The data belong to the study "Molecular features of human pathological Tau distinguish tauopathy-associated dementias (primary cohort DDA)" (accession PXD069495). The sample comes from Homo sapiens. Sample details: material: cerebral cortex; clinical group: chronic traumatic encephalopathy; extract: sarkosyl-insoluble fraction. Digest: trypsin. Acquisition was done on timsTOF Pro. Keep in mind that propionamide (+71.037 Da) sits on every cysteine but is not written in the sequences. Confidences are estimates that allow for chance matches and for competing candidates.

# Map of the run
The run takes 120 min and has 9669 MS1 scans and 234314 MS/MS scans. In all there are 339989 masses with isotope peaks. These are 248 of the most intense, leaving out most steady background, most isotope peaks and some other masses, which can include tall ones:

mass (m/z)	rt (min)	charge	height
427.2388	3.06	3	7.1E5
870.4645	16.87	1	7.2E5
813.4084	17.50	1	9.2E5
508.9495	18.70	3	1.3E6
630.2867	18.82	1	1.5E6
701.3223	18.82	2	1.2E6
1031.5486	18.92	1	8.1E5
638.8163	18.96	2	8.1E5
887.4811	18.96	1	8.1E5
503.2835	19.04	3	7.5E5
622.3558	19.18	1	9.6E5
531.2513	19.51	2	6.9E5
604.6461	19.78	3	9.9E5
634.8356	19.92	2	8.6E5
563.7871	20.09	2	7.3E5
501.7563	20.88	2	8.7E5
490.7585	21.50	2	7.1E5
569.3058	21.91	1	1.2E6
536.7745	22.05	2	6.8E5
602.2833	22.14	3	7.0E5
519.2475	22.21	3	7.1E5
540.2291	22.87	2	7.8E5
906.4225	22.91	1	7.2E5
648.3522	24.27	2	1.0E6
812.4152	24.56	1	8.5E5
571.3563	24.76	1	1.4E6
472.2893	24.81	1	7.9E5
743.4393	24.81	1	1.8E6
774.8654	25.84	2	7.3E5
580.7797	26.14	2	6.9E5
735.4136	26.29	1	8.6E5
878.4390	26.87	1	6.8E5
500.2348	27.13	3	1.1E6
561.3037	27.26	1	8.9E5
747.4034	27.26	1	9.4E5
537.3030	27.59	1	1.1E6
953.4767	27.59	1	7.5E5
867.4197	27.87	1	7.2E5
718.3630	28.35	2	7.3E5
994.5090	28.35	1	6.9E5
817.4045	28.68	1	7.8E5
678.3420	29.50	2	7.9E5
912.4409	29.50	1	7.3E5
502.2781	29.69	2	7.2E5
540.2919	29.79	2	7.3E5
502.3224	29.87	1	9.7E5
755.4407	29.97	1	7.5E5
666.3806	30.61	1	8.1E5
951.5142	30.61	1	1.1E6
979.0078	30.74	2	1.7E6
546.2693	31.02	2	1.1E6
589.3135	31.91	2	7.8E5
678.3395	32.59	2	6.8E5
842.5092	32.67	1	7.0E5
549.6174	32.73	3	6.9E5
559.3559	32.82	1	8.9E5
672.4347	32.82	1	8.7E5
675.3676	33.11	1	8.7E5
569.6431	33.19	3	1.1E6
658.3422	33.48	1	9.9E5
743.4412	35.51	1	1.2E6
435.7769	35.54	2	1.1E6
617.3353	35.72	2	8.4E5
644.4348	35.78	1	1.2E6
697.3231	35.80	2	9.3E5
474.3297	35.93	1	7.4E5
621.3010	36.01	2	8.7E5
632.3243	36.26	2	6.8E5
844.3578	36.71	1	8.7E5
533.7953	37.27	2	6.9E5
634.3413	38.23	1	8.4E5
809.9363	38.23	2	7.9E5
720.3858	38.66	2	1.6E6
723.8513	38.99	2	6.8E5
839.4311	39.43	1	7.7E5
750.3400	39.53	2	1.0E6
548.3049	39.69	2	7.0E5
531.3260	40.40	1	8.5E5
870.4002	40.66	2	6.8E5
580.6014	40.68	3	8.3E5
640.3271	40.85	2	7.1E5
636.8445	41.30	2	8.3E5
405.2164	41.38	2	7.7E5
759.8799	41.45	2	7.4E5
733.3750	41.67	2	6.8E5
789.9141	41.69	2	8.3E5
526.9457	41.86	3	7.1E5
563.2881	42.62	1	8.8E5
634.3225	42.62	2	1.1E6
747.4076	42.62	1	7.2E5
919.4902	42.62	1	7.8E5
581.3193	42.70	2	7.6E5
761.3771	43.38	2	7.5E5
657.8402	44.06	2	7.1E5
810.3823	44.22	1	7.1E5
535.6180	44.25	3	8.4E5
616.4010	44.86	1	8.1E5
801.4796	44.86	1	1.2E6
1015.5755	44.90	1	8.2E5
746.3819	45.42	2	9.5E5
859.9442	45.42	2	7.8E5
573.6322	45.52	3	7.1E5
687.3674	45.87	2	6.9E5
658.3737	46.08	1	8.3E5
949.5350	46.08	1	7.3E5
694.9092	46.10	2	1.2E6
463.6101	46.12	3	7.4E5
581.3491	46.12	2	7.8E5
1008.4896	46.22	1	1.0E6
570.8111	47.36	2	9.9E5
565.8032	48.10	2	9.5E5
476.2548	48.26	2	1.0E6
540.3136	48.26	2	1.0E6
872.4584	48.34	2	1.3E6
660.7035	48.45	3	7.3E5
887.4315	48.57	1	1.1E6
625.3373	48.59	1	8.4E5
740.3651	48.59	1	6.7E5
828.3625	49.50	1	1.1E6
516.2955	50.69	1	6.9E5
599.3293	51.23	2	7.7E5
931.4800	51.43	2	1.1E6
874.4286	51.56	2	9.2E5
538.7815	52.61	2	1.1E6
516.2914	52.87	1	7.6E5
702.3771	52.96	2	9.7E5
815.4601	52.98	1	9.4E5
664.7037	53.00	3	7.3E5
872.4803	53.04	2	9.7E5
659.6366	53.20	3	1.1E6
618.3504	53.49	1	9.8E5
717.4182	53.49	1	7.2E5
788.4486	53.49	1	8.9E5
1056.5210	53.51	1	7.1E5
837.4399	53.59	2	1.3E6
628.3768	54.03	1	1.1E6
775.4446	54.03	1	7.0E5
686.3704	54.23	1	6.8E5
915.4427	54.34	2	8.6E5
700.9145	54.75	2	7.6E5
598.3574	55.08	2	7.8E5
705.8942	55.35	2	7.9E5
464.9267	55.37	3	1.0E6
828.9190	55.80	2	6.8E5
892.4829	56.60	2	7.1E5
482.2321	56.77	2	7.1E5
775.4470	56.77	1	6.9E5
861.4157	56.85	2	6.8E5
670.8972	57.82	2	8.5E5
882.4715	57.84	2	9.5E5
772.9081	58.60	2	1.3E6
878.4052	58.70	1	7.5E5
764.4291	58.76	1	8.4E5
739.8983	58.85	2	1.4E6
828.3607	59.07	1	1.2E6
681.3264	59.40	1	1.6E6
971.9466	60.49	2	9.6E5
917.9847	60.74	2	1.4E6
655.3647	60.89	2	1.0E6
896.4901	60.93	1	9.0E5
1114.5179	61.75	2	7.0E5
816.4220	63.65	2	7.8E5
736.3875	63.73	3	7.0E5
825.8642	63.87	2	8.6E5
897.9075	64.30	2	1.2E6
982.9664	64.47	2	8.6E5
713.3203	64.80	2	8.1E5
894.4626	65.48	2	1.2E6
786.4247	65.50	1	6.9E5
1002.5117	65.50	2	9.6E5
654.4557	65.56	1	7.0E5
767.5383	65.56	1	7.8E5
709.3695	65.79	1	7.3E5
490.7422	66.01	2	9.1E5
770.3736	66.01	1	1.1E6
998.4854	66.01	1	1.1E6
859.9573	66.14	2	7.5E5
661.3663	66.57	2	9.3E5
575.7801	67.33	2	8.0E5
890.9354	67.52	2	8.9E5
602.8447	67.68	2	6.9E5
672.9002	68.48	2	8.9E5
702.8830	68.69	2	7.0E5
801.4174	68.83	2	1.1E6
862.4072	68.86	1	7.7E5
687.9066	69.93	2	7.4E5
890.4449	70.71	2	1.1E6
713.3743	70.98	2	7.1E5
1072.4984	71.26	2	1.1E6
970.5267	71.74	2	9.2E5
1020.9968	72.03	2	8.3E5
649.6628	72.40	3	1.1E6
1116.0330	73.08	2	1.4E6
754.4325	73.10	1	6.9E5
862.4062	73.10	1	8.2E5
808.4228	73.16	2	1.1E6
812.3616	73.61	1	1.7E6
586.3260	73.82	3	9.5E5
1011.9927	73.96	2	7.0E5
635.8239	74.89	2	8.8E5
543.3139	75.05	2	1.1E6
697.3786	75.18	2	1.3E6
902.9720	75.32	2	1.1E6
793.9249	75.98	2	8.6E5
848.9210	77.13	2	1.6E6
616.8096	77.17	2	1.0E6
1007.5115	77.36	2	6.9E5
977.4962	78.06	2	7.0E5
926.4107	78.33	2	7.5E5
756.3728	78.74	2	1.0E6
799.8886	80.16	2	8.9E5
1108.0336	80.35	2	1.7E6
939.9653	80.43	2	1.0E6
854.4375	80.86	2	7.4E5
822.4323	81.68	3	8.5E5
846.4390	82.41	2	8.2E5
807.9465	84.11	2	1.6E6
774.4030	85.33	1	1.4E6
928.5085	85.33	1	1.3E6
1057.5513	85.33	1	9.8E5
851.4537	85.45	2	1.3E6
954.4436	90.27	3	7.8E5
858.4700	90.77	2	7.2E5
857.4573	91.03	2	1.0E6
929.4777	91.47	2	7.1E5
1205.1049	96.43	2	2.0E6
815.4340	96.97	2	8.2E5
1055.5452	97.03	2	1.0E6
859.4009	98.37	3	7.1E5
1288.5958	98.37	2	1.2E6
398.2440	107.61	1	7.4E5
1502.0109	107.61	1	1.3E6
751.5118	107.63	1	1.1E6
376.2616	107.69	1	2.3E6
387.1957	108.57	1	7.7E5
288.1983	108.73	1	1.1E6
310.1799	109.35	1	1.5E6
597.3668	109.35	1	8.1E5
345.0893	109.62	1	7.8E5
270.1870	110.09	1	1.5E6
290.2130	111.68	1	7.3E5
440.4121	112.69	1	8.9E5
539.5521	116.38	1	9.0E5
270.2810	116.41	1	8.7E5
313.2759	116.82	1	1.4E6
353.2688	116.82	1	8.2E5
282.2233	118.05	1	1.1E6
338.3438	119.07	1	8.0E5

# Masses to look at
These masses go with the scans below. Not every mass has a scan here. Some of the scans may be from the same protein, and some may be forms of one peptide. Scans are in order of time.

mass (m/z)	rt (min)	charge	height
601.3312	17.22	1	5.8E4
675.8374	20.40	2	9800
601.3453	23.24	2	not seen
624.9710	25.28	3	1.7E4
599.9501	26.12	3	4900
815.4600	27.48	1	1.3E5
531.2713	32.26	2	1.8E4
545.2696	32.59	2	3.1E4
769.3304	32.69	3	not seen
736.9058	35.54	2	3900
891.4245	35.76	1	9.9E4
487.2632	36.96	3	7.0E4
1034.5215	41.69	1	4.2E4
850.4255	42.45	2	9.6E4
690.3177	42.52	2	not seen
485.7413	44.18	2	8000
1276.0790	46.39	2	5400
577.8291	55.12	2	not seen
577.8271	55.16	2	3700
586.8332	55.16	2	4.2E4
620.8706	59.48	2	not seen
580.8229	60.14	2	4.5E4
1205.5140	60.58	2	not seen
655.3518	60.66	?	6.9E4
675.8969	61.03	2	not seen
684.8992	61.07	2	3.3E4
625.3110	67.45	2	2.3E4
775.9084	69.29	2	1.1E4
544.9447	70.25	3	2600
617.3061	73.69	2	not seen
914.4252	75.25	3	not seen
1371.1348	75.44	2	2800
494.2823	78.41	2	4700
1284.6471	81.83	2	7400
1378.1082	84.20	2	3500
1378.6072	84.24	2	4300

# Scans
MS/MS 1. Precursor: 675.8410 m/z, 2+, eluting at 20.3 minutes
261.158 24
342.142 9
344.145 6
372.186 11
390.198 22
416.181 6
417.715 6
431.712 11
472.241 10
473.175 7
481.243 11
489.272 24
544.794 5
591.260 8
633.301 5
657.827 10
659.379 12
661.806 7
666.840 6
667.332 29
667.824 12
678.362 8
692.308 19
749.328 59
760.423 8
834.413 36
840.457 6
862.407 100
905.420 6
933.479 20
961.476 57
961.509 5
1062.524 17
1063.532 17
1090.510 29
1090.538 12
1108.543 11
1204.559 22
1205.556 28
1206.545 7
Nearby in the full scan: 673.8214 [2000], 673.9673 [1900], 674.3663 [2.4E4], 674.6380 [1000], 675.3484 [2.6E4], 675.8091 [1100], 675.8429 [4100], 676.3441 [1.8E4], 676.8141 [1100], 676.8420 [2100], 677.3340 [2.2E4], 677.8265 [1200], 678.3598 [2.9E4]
Sequence: SRDMTTGIVENK
Match confidence: very strong
Annotation:
mz,ion
261.158,y(2)
390.198,y(3)
489.272,y(4)
659.379,y(6)
760.423,y(7)
591.260,b(5)
692.308,b(6)
749.328,b(7)
862.407,b(8)
431.712,b(8)²⁺
961.476,b(9)
481.243,b(9)²⁺
1090.510,b(10)
1204.559,b(11)
372.186,y(3)-H2O
472.241,y(4)-NH3
342.142,b(3)-NH3
473.175,b(4)-NH3
834.413,a(8)
1062.524,a(10)
666.840,precursor-H2O²⁺
667.332,precursor-NH3²⁺
1063.532,a(10)+i
1205.556,b(11)+i

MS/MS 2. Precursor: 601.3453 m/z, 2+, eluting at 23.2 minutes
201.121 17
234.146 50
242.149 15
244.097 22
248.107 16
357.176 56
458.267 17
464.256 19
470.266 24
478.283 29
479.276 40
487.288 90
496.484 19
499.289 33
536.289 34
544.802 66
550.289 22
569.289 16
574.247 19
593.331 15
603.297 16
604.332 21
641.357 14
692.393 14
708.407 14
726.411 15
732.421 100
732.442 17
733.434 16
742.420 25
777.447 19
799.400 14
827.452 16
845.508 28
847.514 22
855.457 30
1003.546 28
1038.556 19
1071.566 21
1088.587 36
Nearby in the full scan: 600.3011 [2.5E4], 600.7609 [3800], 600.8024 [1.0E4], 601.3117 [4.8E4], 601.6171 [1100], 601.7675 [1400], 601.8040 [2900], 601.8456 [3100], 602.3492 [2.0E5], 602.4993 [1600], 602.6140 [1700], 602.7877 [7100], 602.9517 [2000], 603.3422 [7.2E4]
Sequence: IDQLKQELSK
Match confidence: very strong
Annotation:
mz,ion
234.146,y(2)
604.332,y(5)
732.421,y(6)
845.508,y(7)
487.288,y(8)²⁺
1088.587,y(9)
544.802,y(9)²⁺
357.176,b(3)
470.266,b(4)
726.411,b(6)
855.457,b(7)
458.267,y(4)-H2O
478.283,y(8)-H2O²⁺
1071.566,y(9)-NH3
536.289,y(9)-NH3²⁺
708.407,b(6)-H2O
1038.556,b(9)-NH3
201.121,a(2)
242.149,int. QL
499.289,int. LKQE

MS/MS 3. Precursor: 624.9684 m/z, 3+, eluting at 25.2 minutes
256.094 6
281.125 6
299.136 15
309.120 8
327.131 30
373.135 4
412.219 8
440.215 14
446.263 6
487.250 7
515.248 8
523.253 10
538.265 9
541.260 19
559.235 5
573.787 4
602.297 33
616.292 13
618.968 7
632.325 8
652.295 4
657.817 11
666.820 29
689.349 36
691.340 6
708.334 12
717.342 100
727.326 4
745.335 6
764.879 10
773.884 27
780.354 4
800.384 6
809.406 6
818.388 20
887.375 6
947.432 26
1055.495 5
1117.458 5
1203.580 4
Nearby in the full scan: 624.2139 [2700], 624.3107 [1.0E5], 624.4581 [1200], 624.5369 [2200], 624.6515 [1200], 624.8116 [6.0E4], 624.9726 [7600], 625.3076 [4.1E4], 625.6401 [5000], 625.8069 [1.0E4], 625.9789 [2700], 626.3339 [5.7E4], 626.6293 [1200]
Sequence: EKEPGNSALEEREQEK
Match confidence: weak
Annotation:
mz,ion
689.349,y(5)
818.388,y(6)
947.432,y(7)
666.820,y(11)²⁺
541.260,b(5)
1055.495,b(10)
515.248,y(4)-H2O
800.384,y(6)-H2O
657.817,y(11)-H2O²⁺
523.253,b(5)-H2O
618.968,precursor-H2O³⁺
412.219,int. KEPG

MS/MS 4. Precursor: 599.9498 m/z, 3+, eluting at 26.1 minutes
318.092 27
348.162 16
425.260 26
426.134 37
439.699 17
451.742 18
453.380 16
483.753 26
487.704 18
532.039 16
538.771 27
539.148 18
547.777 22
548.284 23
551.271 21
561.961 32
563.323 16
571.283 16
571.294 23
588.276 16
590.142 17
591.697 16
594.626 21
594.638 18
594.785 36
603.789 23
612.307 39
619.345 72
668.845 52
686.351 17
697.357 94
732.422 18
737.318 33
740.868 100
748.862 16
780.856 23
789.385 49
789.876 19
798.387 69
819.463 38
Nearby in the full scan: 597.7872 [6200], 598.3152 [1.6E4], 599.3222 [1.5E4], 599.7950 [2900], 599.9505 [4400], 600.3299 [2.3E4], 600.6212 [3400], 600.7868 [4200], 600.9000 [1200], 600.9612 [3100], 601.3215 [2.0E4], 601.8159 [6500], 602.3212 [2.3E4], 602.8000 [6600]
Sequence: DSDSGLEQM[Oxidation]SIGHHIR
Match confidence: very strong
Annotation:
mz,ion
425.260,y(3)
619.345,y(5)
732.422,y(6)
819.463,y(7)
483.753,y(8)²⁺
547.777,y(9)²⁺
612.307,y(10)²⁺
668.845,y(11)²⁺
697.357,y(12)²⁺
740.868,y(13)²⁺
798.387,y(14)²⁺
318.092,b(3)
538.771,y(9)-H2O²⁺
603.789,y(10)-NH3²⁺
789.385,y(14)-H2O²⁺
789.876,y(14)-NH3²⁺
348.162,int. M[Oxidation]SI
548.284,y(9)²⁺+i

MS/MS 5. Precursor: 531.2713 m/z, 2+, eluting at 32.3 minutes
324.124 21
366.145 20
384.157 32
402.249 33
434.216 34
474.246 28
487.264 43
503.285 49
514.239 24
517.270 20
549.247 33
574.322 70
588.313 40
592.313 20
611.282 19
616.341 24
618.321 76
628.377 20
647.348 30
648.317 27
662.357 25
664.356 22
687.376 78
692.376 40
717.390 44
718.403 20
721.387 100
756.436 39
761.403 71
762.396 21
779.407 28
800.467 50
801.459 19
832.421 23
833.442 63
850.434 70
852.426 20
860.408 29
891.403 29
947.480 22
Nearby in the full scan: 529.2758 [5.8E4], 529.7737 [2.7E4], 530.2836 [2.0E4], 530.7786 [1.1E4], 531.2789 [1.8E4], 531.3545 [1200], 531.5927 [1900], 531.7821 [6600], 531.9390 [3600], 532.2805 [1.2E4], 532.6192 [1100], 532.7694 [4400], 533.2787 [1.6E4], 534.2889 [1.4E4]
Sequence: NPEFADQIK
Match confidence: very strong
Annotation:
mz,ion
503.285,y(4)
574.322,y(5)
721.387,y(6)
850.434,y(7)
947.480,y(8)
474.246,y(8)²⁺
832.421,y(7)-H2O
324.124,b(3)-NH3

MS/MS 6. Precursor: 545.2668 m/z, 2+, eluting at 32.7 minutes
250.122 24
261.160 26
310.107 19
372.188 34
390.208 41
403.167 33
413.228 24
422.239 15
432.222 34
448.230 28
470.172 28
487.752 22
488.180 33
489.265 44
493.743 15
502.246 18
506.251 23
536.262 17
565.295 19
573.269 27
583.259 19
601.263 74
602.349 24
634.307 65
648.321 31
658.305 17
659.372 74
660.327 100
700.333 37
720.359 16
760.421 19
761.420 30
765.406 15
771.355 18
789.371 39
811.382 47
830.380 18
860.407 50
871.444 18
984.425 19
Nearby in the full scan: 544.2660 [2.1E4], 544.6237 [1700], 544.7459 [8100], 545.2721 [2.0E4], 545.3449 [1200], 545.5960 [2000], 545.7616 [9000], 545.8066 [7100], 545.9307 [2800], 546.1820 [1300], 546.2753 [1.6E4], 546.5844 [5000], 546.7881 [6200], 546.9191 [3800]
Compared with scan 1, this peptide measures about 261.15 Da lighter. Recurring here: that scan's y(2), y(4), y(6) and y(7). Moved by the same mass: scan 1's b(7) to 488.180 (b(5) here), b(8) to 601.263 (b(6) here), b(9) to 700.333 (b(7) here).
Sequence: DMT[Dehydrated]TGIVENK
Match confidence: moderate
Next best: D[Dehydrated]MTTGIVENK [very weak]
Annotation (first sequence):
mz,ion
261.160,y(2)
489.265,y(4)
602.349,y(5)
659.372,y(6)
760.421,y(7)
487.752,y(9)²⁺
488.180,b(5)
601.263,b(6)
700.333,b(7)
372.188,y(3)-H2O
413.228,y(8)-H2O²⁺
470.172,b(5)-H2O
583.259,b(6)-H2O
573.269,a(6)
536.262,precursor-H2O²⁺

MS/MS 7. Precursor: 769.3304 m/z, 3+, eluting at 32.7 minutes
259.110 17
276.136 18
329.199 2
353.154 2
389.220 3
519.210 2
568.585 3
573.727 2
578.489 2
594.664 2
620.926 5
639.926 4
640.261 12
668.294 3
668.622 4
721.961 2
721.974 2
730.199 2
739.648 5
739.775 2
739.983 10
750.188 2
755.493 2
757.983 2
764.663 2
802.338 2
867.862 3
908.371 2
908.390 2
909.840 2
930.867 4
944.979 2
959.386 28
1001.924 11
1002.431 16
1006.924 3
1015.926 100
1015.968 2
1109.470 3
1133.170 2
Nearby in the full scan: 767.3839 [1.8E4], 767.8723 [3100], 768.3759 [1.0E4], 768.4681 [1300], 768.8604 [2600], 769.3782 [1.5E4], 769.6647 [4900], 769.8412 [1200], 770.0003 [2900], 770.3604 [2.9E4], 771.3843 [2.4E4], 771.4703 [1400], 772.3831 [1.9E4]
Sequence: SQHSN[Deamidated]HRPSPDQDDEEGIWA
Match confidence: very weak
Next best: SQHSNHRPSPDQ[Deamidated]DDEEGIWA [very weak]; SQHSNHR[Deamidated]PSPDQDDEEGIWA [very weak]
Annotation (first sequence):
mz,ion
276.136,y(2)
389.220,y(3)
353.154,b(3)
930.867,b(16)²⁺
959.386,b(17)²⁺
1015.926,b(18)²⁺
867.862,y(15)-NH3²⁺
1006.924,b(18)-H2O²⁺
640.261,int. PSPDQD

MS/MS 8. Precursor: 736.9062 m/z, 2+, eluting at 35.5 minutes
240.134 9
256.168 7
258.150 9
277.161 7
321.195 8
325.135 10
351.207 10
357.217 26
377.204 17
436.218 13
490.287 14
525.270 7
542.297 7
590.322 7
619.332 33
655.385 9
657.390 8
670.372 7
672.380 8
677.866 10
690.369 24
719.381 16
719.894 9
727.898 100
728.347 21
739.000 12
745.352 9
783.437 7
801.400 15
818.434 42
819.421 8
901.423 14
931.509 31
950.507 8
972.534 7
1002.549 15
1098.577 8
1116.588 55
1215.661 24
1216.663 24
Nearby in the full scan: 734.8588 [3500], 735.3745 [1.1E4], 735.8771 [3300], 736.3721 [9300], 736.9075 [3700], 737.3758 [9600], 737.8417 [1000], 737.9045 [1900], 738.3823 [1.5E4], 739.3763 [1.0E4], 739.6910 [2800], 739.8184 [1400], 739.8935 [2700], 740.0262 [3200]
Sequence: EKVNALQAELTEK
Match confidence: very strong
Annotation:
mz,ion
377.204,y(3)
490.287,y(4)
619.332,y(5)
690.369,y(6)
818.434,y(7)
931.509,y(8)
1002.549,y(9)
1116.588,y(10)
1215.661,y(11)
672.380,y(12)²⁺
258.150,b(2)
357.217,b(3)
542.297,b(5)
655.385,b(6)
783.437,b(7)
801.400,y(7)-NH3
1098.577,y(10)-H2O
240.134,b(2)-H2O
525.270,b(5)-NH3
590.322,b(11)-H2O²⁺
727.898,precursor-H2O²⁺
1216.663,y(11)+i

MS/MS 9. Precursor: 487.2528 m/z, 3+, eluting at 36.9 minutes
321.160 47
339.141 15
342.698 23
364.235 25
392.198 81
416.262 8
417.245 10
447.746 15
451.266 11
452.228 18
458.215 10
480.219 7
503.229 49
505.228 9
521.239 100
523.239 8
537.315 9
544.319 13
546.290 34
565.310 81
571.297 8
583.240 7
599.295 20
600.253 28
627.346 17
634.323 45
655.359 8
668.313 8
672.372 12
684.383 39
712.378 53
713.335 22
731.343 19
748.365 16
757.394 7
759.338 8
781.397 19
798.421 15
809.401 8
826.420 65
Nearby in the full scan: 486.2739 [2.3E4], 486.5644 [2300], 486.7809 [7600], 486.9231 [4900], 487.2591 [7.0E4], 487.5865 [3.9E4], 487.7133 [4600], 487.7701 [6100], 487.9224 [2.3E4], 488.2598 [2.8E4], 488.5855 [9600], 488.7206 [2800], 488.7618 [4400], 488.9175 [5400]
Sequence: IIHSGGFNLEACK
Match confidence: very strong
Annotation:
mz,ion
321.160,y(2)
392.198,y(3)
521.239,y(4)
634.323,y(5)
748.365,y(6)
364.235,b(3)
451.266,b(4)
565.310,b(6)
712.378,b(7)
826.420,b(8)
503.229,y(4)-H2O
731.343,y(6)-NH3
809.401,b(8)-NH3
537.315,a(6)
684.383,a(7)
798.421,a(8)
339.141,int. HSGG

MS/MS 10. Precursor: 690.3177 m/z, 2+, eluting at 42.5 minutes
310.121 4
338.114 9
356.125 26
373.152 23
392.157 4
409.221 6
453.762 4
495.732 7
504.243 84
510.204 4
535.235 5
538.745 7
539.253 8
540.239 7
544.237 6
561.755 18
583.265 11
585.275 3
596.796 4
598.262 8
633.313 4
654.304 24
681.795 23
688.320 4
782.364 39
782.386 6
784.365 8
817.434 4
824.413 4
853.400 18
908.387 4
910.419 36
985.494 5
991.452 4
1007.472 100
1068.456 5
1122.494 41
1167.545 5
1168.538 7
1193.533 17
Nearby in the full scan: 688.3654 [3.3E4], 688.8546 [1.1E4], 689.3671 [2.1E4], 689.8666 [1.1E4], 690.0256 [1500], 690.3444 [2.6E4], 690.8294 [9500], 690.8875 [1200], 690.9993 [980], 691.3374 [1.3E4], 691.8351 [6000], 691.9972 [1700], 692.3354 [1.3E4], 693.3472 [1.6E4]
Sequence: WADPGAQACFSR
Match confidence: very strong
Annotation:
mz,ion
409.221,y(3)
583.265,y(4)
654.304,y(5)
782.364,y(6)
853.400,y(7)
910.419,y(8)
1007.472,y(9)
504.243,y(9)²⁺
1122.494,y(10)
561.755,y(10)²⁺
1193.533,y(11)
373.152,b(3)
598.262,b(6)
495.732,y(9)-NH3²⁺
681.795,precursor-NH3²⁺

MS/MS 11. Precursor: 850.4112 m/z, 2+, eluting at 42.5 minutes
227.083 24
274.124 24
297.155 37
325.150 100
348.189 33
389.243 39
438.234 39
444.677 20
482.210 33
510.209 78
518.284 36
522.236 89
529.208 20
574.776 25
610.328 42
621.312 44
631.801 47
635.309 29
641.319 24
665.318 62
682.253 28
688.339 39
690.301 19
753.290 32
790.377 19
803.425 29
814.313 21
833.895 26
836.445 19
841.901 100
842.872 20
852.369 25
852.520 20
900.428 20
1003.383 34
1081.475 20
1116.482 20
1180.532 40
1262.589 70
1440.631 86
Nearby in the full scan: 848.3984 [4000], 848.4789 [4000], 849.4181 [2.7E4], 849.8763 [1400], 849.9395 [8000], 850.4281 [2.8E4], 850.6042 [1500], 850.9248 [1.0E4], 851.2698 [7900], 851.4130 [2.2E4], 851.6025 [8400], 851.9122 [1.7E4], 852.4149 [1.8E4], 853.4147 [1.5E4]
Sequence: AN[Ammonia-loss]GVLNTEDREEEIK
Match confidence: moderate
Annotation:
mz,ion
389.243,y(3)
518.284,y(4)
803.425,y(6)
574.776,y(9)²⁺
1262.589,y(10)
631.801,y(10)²⁺
688.339,y(11)²⁺
325.150,b(4)
438.234,b(5)
1440.631,b(13)
900.428,y(7)-H2O
635.309,b(7)-H2O
297.155,a(4)
841.901,precursor-NH3²⁺

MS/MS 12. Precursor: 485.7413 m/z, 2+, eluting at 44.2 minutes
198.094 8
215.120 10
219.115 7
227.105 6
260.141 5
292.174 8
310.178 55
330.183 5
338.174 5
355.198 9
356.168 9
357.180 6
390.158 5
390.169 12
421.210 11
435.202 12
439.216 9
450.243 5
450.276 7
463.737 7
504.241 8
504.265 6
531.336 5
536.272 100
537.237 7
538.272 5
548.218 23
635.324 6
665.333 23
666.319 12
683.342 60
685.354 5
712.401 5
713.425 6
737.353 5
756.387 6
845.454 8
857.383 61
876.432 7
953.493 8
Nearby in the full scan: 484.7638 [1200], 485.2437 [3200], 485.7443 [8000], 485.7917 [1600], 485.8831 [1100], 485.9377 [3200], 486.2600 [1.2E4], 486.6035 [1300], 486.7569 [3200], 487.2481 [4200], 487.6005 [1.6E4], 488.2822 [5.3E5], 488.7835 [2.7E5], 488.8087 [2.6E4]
Sequence: ICFPEYK
Match confidence: very strong
Annotation:
mz,ion
310.178,y(2)
439.216,y(3)
536.272,y(4)
683.342,y(5)
857.383,y(6)
435.202,b(3)
421.210,y(3)-H2O
665.333,y(5)-H2O
666.319,y(5)-NH3
260.141,a(2)
227.105,int. PE
537.237,int. FPEY
548.218,int. CFPE

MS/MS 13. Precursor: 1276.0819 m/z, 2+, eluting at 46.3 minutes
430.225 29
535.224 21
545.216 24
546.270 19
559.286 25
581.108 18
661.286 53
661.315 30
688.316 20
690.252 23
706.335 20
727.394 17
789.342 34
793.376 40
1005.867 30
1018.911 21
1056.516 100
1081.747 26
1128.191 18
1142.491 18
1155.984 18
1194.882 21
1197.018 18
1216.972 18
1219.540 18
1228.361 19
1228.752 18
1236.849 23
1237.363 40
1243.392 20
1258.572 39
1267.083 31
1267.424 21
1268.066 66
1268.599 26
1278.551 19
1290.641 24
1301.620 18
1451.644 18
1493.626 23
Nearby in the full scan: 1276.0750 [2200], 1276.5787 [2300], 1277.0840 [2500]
Sequence: LQSTEFSPSGSETGSPGLQN[Deamidated]GEGQR
Match confidence: strong
Annotation:
mz,ion
546.270,y(5)
661.286,y(6)
789.342,y(7)
1056.516,y(10)
1301.620,y(13)
1219.540,y(24)²⁺
430.225,b(4)
706.335,b(6)
793.376,b(7)
688.316,b(6)-H2O
1267.083,precursor-H2O²⁺

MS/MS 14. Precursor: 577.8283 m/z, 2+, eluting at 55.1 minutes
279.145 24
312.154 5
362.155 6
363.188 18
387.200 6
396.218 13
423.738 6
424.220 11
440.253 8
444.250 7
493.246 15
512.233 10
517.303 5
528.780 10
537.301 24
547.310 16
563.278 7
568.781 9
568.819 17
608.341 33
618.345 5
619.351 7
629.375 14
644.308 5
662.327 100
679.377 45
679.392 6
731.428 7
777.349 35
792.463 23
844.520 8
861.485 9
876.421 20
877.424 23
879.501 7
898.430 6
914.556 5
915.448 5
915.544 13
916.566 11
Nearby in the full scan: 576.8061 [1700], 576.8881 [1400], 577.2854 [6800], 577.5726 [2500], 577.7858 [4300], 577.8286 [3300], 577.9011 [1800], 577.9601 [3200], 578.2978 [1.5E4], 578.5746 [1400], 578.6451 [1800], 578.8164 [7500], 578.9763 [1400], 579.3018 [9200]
Sequence: QE[Dehydrated]ALLAAISEK
Match confidence: strong
Annotation:
mz,ion
363.188,y(3)
547.310,y(5)
618.345,y(6)
731.428,y(7)
844.520,y(8)
915.544,y(9)
424.220,b(4)
537.301,b(5)
608.341,b(6)
679.377,b(7)
792.463,b(8)
879.501,b(9)
861.485,b(9)-H2O
568.819,precursor-H2O²⁺

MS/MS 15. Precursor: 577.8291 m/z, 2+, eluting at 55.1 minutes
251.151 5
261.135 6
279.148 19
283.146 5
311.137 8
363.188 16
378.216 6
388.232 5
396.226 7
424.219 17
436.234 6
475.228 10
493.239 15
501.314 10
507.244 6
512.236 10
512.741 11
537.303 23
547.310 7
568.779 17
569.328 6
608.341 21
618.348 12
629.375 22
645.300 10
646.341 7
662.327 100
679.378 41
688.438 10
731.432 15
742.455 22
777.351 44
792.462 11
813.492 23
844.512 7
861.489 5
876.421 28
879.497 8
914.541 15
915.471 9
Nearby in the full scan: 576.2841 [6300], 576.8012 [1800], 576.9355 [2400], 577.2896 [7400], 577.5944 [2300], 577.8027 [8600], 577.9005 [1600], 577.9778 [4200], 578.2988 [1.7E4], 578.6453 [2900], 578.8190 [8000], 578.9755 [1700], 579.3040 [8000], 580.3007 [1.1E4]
Same precursor as scan 14 and at about the same time. Shared peaks include that scan's b(7), b(8), b(9), y(3), y(5), y(6), y(7) and y(8).
Sequence: QE[Dehydrated]ALLAAISEK
Match confidence: strong
Annotation:
mz,ion
363.188,y(3)
547.310,y(5)
618.348,y(6)
731.432,y(7)
844.512,y(8)
311.137,b(3)
424.219,b(4)
537.303,b(5)
608.341,b(6)
679.378,b(7)
792.462,b(8)
879.497,b(9)
861.489,b(9)-H2O
396.226,a(4)

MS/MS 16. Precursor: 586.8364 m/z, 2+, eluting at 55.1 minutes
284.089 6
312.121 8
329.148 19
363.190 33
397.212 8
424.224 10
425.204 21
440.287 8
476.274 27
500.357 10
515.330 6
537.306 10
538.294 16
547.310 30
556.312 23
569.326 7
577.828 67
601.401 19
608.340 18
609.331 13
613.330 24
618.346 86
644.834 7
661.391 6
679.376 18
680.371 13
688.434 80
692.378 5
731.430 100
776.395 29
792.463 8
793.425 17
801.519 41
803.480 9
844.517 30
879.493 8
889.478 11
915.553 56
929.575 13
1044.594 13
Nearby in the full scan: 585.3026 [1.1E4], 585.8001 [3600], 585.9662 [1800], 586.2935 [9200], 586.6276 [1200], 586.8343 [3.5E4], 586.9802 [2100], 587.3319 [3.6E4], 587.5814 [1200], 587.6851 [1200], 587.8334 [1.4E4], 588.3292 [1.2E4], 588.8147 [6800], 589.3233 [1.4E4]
Against scan 15, the neutral mass is about 18.01 Da heavier. The peaks in common include scan 15's y(3), y(5), y(6), y(7) and y(8). Shifted by that mass: that scan's b(3) to 329.148.
Sequence: QEALLAAISEK
Match confidence: very strong
Annotation:
mz,ion
363.190,y(3)
476.274,y(4)
547.310,y(5)
618.346,y(6)
731.430,y(7)
844.517,y(8)
915.553,y(9)
1044.594,y(10)
329.148,b(3)
312.121,b(3)-NH3
424.224,b(4)-H2O
425.204,b(4)-NH3
537.306,b(5)-H2O
538.294,b(5)-NH3
608.340,b(6)-H2O
609.331,b(6)-NH3
679.376,b(7)-H2O
680.371,b(7)-NH3
792.463,b(8)-H2O
879.493,b(9)-H2O
577.828,precursor-H2O²⁺

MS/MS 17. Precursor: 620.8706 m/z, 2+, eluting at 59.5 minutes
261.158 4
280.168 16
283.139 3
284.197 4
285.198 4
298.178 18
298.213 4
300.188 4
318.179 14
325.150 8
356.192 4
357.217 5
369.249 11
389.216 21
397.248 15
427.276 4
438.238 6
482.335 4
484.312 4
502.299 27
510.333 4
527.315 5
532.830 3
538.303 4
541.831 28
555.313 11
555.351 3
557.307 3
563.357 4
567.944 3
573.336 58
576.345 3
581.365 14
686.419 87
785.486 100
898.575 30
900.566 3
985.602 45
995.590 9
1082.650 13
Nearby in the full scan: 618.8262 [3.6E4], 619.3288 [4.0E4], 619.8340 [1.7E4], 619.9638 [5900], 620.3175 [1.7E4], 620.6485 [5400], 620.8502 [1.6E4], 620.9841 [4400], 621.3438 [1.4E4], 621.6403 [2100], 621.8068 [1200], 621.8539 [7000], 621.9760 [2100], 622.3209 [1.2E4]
Sequence: ASPSIVIALAGNK
Match confidence: very strong
Annotation:
mz,ion
261.158,y(2)
318.179,y(3)
389.216,y(4)
502.299,y(5)
573.336,y(6)
686.419,y(7)
785.486,y(8)
898.575,y(9)
985.602,y(10)
1082.650,y(11)
541.831,y(11)²⁺
555.313,b(6)
532.830,y(11)-H2O²⁺
576.345,y(12)-H2O²⁺
325.150,b(4)-H2O
438.238,b(5)-H2O
527.315,a(6)
284.197,int. VIA
298.178,int. PSI
298.213,int. IAL
356.192,int. LAGN
369.249,int. IALA
581.365,int. PSIVIA

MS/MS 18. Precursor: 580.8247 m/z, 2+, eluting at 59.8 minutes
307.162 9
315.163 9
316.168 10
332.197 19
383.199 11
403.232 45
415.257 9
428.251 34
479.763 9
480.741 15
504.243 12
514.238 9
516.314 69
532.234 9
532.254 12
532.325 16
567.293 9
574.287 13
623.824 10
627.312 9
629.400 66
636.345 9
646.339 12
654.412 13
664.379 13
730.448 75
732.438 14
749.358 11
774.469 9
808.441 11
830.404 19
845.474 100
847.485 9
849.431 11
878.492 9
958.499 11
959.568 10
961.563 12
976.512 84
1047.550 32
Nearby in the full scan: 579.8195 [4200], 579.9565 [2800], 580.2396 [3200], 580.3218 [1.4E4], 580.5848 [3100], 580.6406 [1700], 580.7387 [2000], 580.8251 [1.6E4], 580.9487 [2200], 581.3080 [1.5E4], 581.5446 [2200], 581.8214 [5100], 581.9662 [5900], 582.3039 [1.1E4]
Sequence: LAMDTILANAK
Match confidence: very strong
Annotation:
mz,ion
332.197,y(3)
403.232,y(4)
516.314,y(5)
629.400,y(6)
730.448,y(7)
845.474,y(8)
976.512,y(9)
1047.550,y(10)
316.168,b(3)
315.163,y(3)-NH3
958.499,y(9)-H2O
479.763,y(9)-H2O²⁺
514.238,b(5)-H2O
627.312,b(6)-H2O

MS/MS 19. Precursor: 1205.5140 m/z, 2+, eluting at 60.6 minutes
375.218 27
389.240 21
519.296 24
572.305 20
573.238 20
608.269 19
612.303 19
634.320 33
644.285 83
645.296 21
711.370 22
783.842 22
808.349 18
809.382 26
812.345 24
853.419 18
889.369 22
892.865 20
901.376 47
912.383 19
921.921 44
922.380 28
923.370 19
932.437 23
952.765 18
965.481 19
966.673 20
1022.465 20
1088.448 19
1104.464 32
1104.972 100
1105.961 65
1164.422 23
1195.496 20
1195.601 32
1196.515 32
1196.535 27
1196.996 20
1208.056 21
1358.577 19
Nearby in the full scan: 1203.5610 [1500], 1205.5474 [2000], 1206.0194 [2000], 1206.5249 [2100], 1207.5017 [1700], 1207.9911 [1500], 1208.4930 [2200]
Sequence: TTPQSEMGGYYCNVCDCVVK
Match confidence: strong
Annotation:
mz,ion
519.296,y(4)
634.320,y(5)
1358.577,y(10)
1104.464,y(18)²⁺
644.285,b(6)
889.369,b(9)
1196.515,precursor-H2O²⁺
1196.996,precursor-NH3²⁺

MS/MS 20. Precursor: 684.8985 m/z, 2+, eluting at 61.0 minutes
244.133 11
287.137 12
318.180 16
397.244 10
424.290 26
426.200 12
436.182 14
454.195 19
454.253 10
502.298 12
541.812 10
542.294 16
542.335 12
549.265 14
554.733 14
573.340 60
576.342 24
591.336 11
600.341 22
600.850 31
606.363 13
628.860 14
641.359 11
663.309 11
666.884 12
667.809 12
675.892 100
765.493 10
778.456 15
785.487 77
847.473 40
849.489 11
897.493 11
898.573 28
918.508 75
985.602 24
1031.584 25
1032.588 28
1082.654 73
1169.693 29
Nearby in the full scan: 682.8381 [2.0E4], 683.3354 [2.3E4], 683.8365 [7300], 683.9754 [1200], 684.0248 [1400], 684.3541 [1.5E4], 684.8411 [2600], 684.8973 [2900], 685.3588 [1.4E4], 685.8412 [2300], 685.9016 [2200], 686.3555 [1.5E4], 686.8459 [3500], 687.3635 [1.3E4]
Relative to scan 17, this peptide measures about 128.06 Da heavier. The peaks in common include that scan's y(3), y(5), y(6), y(8), y(9), y(10) and y(11).
Sequence: QASPSIVIALAGNK
Match confidence: very strong
Annotation:
mz,ion
318.180,y(3)
502.298,y(5)
573.340,y(6)
785.487,y(8)
898.573,y(9)
985.602,y(10)
1082.654,y(11)
1169.693,y(12)
287.137,b(3)
244.133,y(2)-NH3
576.342,y(12)-H2O²⁺
454.195,b(5)-NH3
778.456,b(8)-H2O
849.489,b(9)-H2O
675.892,precursor-H2O²⁺
397.244,int. PSIV

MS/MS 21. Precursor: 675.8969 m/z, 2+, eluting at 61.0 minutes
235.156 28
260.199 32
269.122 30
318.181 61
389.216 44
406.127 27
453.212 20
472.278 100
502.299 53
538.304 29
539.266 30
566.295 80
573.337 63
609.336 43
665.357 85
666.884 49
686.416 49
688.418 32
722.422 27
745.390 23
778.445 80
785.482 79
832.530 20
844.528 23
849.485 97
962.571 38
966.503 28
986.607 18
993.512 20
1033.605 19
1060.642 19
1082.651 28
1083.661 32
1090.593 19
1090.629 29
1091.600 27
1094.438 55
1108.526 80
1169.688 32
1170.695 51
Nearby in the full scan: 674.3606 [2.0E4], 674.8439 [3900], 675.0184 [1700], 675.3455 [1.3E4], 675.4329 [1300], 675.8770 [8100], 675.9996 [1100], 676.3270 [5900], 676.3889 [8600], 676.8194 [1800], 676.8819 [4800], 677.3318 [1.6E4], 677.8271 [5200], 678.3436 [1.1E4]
Against scan 20, this peptide measures about 18.00 Da lighter. Recurring here: scan 20's y(3), y(5), y(6), y(8) and y(11).
Sequence: QAS[Dehydrated]PSIVIALAGNK
Match confidence: weak
Annotation:
mz,ion
318.181,y(3)
389.216,y(4)
502.299,y(5)
573.337,y(6)
686.416,y(7)
785.482,y(8)
1082.651,y(11)
269.122,b(3)
453.212,b(5)
566.295,b(6)
665.357,b(7)
778.445,b(8)
849.485,b(9)
962.571,b(10)
1033.605,b(11)
1090.629,b(12)
666.884,precursor-H2O²⁺
1083.661,y(11)+i

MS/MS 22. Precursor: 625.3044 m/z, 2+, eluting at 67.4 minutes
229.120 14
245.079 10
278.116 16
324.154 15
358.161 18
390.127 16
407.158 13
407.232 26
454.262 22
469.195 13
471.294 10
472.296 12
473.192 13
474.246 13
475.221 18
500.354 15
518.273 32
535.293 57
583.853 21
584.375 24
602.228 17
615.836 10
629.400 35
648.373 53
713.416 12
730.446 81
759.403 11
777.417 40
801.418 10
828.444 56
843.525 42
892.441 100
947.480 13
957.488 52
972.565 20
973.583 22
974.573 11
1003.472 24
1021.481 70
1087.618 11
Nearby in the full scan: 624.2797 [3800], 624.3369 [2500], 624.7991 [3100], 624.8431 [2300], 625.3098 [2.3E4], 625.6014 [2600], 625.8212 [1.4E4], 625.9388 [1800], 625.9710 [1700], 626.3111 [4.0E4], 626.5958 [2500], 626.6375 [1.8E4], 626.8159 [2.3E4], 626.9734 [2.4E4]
Sequence: DLEDEIQM[Oxidation]LK
Match confidence: very strong
Annotation:
mz,ion
407.232,y(3)
535.293,y(4)
648.373,y(5)
777.417,y(6)
892.441,y(7)
1021.481,y(8)
229.120,b(2)
358.161,b(3)
473.192,b(4)
602.228,b(5)
471.294,y(4)-CH4SO
518.273,y(4)-NH3
584.375,y(5)-CH4SO
713.416,y(6)-CH4SO
759.403,y(6)-H2O
828.444,y(7)-CH4SO
957.488,y(8)-CH4SO
1003.472,y(8)-H2O
245.079,int. ED

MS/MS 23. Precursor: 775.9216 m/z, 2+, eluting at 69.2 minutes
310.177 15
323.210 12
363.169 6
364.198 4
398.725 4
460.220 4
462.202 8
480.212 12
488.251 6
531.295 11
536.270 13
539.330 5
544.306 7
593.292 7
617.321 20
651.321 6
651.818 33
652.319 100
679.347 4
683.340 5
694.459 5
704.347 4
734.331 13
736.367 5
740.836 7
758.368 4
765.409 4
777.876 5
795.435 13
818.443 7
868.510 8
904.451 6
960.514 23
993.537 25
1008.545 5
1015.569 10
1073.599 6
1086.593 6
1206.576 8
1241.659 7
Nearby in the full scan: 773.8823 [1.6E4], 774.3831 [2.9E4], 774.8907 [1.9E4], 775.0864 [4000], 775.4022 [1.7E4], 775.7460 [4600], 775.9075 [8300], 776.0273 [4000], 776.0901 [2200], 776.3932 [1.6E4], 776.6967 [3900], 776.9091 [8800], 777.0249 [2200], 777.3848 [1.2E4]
Relative to scan 12, the neutral mass is about 580.36 Da heavier. Recurring here: that scan's y(2), y(4) and y(5). Moved by the same mass: that scan's b(3) to 1015.569 (b(8) here).
Sequence: RIPLTICFPEYK
Match confidence: strong
Annotation:
mz,ion
310.177,y(2)
536.270,y(4)
683.340,y(5)
694.459,b(6)
868.510,b(7)
1015.569,b(8)
1241.659,b(10)

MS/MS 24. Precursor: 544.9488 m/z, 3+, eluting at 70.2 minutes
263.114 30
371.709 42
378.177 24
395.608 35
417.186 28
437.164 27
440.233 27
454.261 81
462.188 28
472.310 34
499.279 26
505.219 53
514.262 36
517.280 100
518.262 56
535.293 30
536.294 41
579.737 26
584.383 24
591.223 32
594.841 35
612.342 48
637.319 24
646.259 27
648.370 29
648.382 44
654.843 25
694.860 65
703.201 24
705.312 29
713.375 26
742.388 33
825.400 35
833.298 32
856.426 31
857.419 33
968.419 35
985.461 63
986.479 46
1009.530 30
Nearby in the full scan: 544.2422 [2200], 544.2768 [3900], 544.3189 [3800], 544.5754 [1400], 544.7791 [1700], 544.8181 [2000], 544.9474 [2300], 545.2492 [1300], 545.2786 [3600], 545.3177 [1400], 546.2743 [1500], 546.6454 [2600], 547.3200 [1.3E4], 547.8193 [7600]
Against scan 22, the neutral mass is about 383.23 Da heavier. Shared peaks include scan 22's y(4) and y(5). Moved by the same mass: that scan's b(2) to 612.342 (b(5) here), b(4) to 856.426 (b(7) here), b(5) to 985.461 (b(8) here).
Sequence: NIRDLEDEIQM[Oxidation]LK
Match confidence: strong
Annotation:
mz,ion
535.293,y(4)
648.370,y(5)
612.342,b(5)
856.426,b(7)
985.461,b(8)
517.280,y(4)-H2O
518.262,y(4)-NH3
968.419,b(8)-NH3

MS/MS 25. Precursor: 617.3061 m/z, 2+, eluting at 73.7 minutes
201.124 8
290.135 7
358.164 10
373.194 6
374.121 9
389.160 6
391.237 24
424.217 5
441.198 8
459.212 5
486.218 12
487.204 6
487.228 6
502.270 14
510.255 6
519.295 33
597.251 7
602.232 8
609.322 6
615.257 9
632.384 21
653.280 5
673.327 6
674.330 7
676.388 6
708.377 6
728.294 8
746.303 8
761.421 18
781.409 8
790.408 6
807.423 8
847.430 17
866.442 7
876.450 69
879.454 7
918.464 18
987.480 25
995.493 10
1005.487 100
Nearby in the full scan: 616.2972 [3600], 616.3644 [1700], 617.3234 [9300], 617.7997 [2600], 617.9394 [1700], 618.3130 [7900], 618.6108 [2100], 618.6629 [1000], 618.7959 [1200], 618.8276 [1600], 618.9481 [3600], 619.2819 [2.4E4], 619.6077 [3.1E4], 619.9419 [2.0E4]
Relative to scan 22, the neutral mass is about 16.00 Da lighter. Shared peaks include that scan's b(3) and b(5). Moved by the same mass: scan 22's y(3) to 391.237, y(4) to 519.295, y(5) to 632.384, y(6) to 761.421, y(7) to 876.450.
Sequence: DLEDEIQMLK
Match confidence: very strong
Annotation:
mz,ion
391.237,y(3)
519.295,y(4)
632.384,y(5)
761.421,y(6)
876.450,y(7)
1005.487,y(8)
358.164,b(3)
602.232,b(5)
502.270,y(4)-NH3
987.480,y(8)-H2O
201.124,a(2)
374.121,int. EDE
486.218,int. DEIQ
487.204,int. LEDE

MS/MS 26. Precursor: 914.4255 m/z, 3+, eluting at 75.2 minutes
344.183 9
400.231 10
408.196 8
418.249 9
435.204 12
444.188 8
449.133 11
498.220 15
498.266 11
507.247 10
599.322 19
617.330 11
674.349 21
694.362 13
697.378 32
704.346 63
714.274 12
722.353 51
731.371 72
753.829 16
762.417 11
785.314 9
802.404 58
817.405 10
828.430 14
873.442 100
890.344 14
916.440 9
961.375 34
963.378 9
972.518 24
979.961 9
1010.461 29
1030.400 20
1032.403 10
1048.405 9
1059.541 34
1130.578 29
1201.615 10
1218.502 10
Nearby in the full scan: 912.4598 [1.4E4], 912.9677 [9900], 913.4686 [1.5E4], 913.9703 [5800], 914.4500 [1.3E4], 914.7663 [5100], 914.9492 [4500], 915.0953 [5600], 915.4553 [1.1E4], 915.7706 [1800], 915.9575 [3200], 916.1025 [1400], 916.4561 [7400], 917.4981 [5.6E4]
Sequence: FICTSVPVDADM[Oxidation]CAASVAAGGAEELR
Match confidence: strong
Annotation:
mz,ion
617.330,y(5)
674.349,y(6)
731.371,y(7)
802.404,y(8)
873.442,y(9)
972.518,y(10)
1059.541,y(11)
1130.578,y(12)
1201.615,y(13)
1010.461,y(20)²⁺
435.204,b(3)
722.353,b(6)
599.322,y(5)-H2O
704.346,b(6)-H2O
694.362,a(6)
449.133,int. DADM[Oxidation]
498.220,int. PVDAD

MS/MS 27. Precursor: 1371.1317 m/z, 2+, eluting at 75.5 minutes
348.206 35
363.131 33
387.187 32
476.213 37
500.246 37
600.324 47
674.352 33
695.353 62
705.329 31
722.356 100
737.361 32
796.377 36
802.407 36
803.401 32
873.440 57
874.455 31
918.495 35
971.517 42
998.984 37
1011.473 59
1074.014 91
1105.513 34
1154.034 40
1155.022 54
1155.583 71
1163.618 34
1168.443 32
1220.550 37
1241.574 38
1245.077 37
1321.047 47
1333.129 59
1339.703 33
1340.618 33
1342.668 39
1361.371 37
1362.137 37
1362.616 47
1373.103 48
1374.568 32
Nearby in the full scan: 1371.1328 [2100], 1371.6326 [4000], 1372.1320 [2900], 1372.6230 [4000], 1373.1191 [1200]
Same neutral mass as scan 26, at another charge and at about the same time. The peaks in common include that scan's b(6), y(6), y(8) and y(9).
Sequence: FICTSVPVDADM[Oxidation]CAASVAAGGAEELR
Match confidence: weak
Annotation:
mz,ion
674.352,y(6)
802.407,y(8)
873.440,y(9)
1154.034,y(23)²⁺
722.356,b(6)
1362.137,precursor-H2O²⁺
1362.616,precursor-NH3²⁺
363.131,int. CTS

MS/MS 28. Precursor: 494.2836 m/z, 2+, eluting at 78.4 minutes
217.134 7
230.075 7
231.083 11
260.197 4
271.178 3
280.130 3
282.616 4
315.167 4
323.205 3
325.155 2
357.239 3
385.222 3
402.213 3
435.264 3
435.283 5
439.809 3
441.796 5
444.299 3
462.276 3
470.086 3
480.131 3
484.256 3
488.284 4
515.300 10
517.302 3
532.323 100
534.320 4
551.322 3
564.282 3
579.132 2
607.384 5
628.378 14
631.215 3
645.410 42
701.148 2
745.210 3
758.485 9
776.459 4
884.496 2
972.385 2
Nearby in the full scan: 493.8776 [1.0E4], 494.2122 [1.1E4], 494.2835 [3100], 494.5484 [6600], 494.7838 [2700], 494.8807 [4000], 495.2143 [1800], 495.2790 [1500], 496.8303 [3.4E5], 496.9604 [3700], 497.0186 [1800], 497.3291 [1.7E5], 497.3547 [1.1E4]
Sequence: no peptide assigned

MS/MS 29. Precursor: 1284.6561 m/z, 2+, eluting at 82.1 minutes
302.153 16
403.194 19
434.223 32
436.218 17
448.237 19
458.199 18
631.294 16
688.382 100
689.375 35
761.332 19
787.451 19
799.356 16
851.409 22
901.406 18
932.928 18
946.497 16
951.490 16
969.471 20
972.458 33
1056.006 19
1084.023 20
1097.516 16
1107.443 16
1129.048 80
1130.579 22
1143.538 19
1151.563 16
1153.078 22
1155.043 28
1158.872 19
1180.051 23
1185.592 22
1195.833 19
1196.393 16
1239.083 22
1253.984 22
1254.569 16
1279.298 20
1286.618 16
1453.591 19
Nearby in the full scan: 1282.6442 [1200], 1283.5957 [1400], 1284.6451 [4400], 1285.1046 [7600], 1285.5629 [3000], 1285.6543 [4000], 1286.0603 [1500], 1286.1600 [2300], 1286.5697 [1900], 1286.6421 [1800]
Sequence: VVLPCSVQEYQVGQLYSVAEASK
Match confidence: weak
Annotation:
mz,ion
434.223,y(4)
1129.048,y(20)²⁺
1185.592,y(21)²⁺

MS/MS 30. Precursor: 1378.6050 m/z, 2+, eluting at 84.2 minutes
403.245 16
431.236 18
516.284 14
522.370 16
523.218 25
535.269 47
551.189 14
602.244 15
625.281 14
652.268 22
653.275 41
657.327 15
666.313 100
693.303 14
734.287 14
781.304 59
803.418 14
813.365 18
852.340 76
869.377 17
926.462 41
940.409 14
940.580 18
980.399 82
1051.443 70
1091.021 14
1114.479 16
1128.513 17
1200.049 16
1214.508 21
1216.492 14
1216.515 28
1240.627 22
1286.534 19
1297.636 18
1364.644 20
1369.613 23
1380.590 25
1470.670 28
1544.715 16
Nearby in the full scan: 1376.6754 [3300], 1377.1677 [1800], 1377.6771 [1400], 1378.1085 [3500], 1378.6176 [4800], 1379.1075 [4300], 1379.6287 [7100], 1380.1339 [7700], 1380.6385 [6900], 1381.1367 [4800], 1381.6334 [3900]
Sequence: MVEYEEAQAYADDNSLLFMETSAK at M+1
Match confidence: strong
Annotation:
mz,ion
535.269,y(5)
666.313,y(6)
926.462,y(8)
1240.627,y(11)
1470.670,y(13)
523.218,b(4)
652.268,b(5)
781.304,b(6)
852.340,b(7)
980.399,b(8)
1051.443,b(9)
1214.508,b(10)
1369.613,precursor-NH3²⁺
653.275,b(5)+i

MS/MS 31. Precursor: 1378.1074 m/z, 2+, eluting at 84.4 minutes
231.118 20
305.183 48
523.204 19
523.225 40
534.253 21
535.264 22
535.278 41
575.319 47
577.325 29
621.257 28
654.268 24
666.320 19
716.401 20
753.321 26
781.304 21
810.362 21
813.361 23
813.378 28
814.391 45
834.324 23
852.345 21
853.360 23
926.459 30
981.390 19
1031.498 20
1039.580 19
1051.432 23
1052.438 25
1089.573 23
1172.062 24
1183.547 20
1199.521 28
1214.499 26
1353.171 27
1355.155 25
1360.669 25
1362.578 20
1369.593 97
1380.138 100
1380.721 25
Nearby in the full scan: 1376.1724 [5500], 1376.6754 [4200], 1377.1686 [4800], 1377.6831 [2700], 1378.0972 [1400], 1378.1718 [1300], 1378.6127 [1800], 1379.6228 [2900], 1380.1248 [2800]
Sequence: MVEYEEAQAYADDNSLLFMETSAK
Match confidence: strong
Annotation:
mz,ion
305.183,y(3)
535.278,y(5)
666.320,y(6)
813.378,y(7)
926.459,y(8)
231.118,b(2)
523.225,b(4)
781.304,b(6)
852.345,b(7)
1051.432,b(9)
1214.499,b(10)
834.324,b(7)-H2O
1369.593,precursor-NH3²⁺
1052.438,b(9)+i

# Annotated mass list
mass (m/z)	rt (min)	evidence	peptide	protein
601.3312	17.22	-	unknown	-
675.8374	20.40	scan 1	SRDMTTGIVENK	GNAZ
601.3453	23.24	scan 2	IDQLKQELSK	ERC2
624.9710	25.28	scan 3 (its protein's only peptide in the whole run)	EKEPGNSALEEREQEK (uncertain)	NIN, if the peptide is right (rests on one peptide)
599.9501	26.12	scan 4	DSDSGLEQM[Oxidation]SIGHHIR	MLF2
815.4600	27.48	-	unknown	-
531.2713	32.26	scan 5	NPEFADQIK	ERC2
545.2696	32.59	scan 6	DMT[Dehydrated]TGIVENK (site uncertain)	GNAZ
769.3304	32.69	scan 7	SQHSN[Deamidated]HRPSPDQDDEEGIWA (only a guess)	ERC2, if the peptide is right
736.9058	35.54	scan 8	EKVNALQAELTEK	ERC2
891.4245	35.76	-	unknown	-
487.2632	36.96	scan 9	IIHSGGFNLEACK	GNAZ
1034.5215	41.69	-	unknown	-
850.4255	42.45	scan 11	AN[Ammonia-loss]GVLNTEDREEEIK (uncertain)	ERC2, if the peptide is right
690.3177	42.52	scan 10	WADPGAQACFSR	GNAZ
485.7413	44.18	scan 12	ICFPEYK	GNAZ
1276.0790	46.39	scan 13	LQSTEFSPSGSETGSPGLQN[Deamidated]GEGQR	DMTN
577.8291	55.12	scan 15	QE[Dehydrated]ALLAAISEK	ERC2 (or a close relative)
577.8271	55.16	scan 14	QE[Dehydrated]ALLAAISEK	ERC2 (or a close relative)
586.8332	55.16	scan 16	QEALLAAISEK	ERC2 (or a close relative)
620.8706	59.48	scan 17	ASPSIVIALAGNK	RAB5B
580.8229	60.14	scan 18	LAMDTILANAK	GNPDA2
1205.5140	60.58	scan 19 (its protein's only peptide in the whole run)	TTPQSEMGGYYCNVCDCVVK	ZMAT2 (rests on one peptide)
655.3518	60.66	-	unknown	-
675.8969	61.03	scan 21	QAS[Dehydrated]PSIVIALAGNK (uncertain)	RAB5B, if the peptide is right
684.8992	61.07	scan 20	QASPSIVIALAGNK	RAB5B
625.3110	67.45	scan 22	DLEDEIQM[Oxidation]LK	ERC2
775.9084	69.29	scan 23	RIPLTICFPEYK	GNAZ
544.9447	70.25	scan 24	NIRDLEDEIQM[Oxidation]LK	ERC2
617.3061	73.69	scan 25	DLEDEIQMLK	ERC2
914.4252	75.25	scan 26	FICTSVPVDADM[Oxidation]CAASVAAGGAEELR	NPTX1
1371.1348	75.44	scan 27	FICTSVPVDADM[Oxidation]CAASVAAGGAEELR (uncertain)	NPTX1, if the peptide is right
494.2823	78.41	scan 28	unknown	-
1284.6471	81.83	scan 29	VVLPCSVQEYQVGQLYSVAEASK (uncertain)	PITPNB, if the peptide is right
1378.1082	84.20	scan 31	MVEYEEAQAYADDNSLLFMETSAK	RAB5B
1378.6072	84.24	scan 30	MVEYEEAQAYADDNSLLFMETSAK at M+1	RAB5B

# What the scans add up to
- Scans 1, 6, 9, 10, 12 and 23: 6 peptides of Guanine nucleotide-binding protein G(z) subunit alpha (GNAZ, P19086). These scans cover residues 55-67, 132-143, 178-189 and 281-292 of its 355 residues.
- Scans 2, 5, 8, 14, 15, 16, 22, 24 and 25: 6 peptides of ERC protein 2 (ERC2, O15083). These scans cover residues 393-405, 436-445, 627-639, 698-706 and 856-866 of its 957 residues. 1 of the peptides could also come from a close relative. Scans 7 and 11 may belong here too.
- Scans 17, 20, 30 and 31: 3 peptides of Ras-related protein Rab-5B (RAB5B, P61020). These scans cover residues 121-134 and 142-165 of its 215 residues. Scan 21 may belong here too.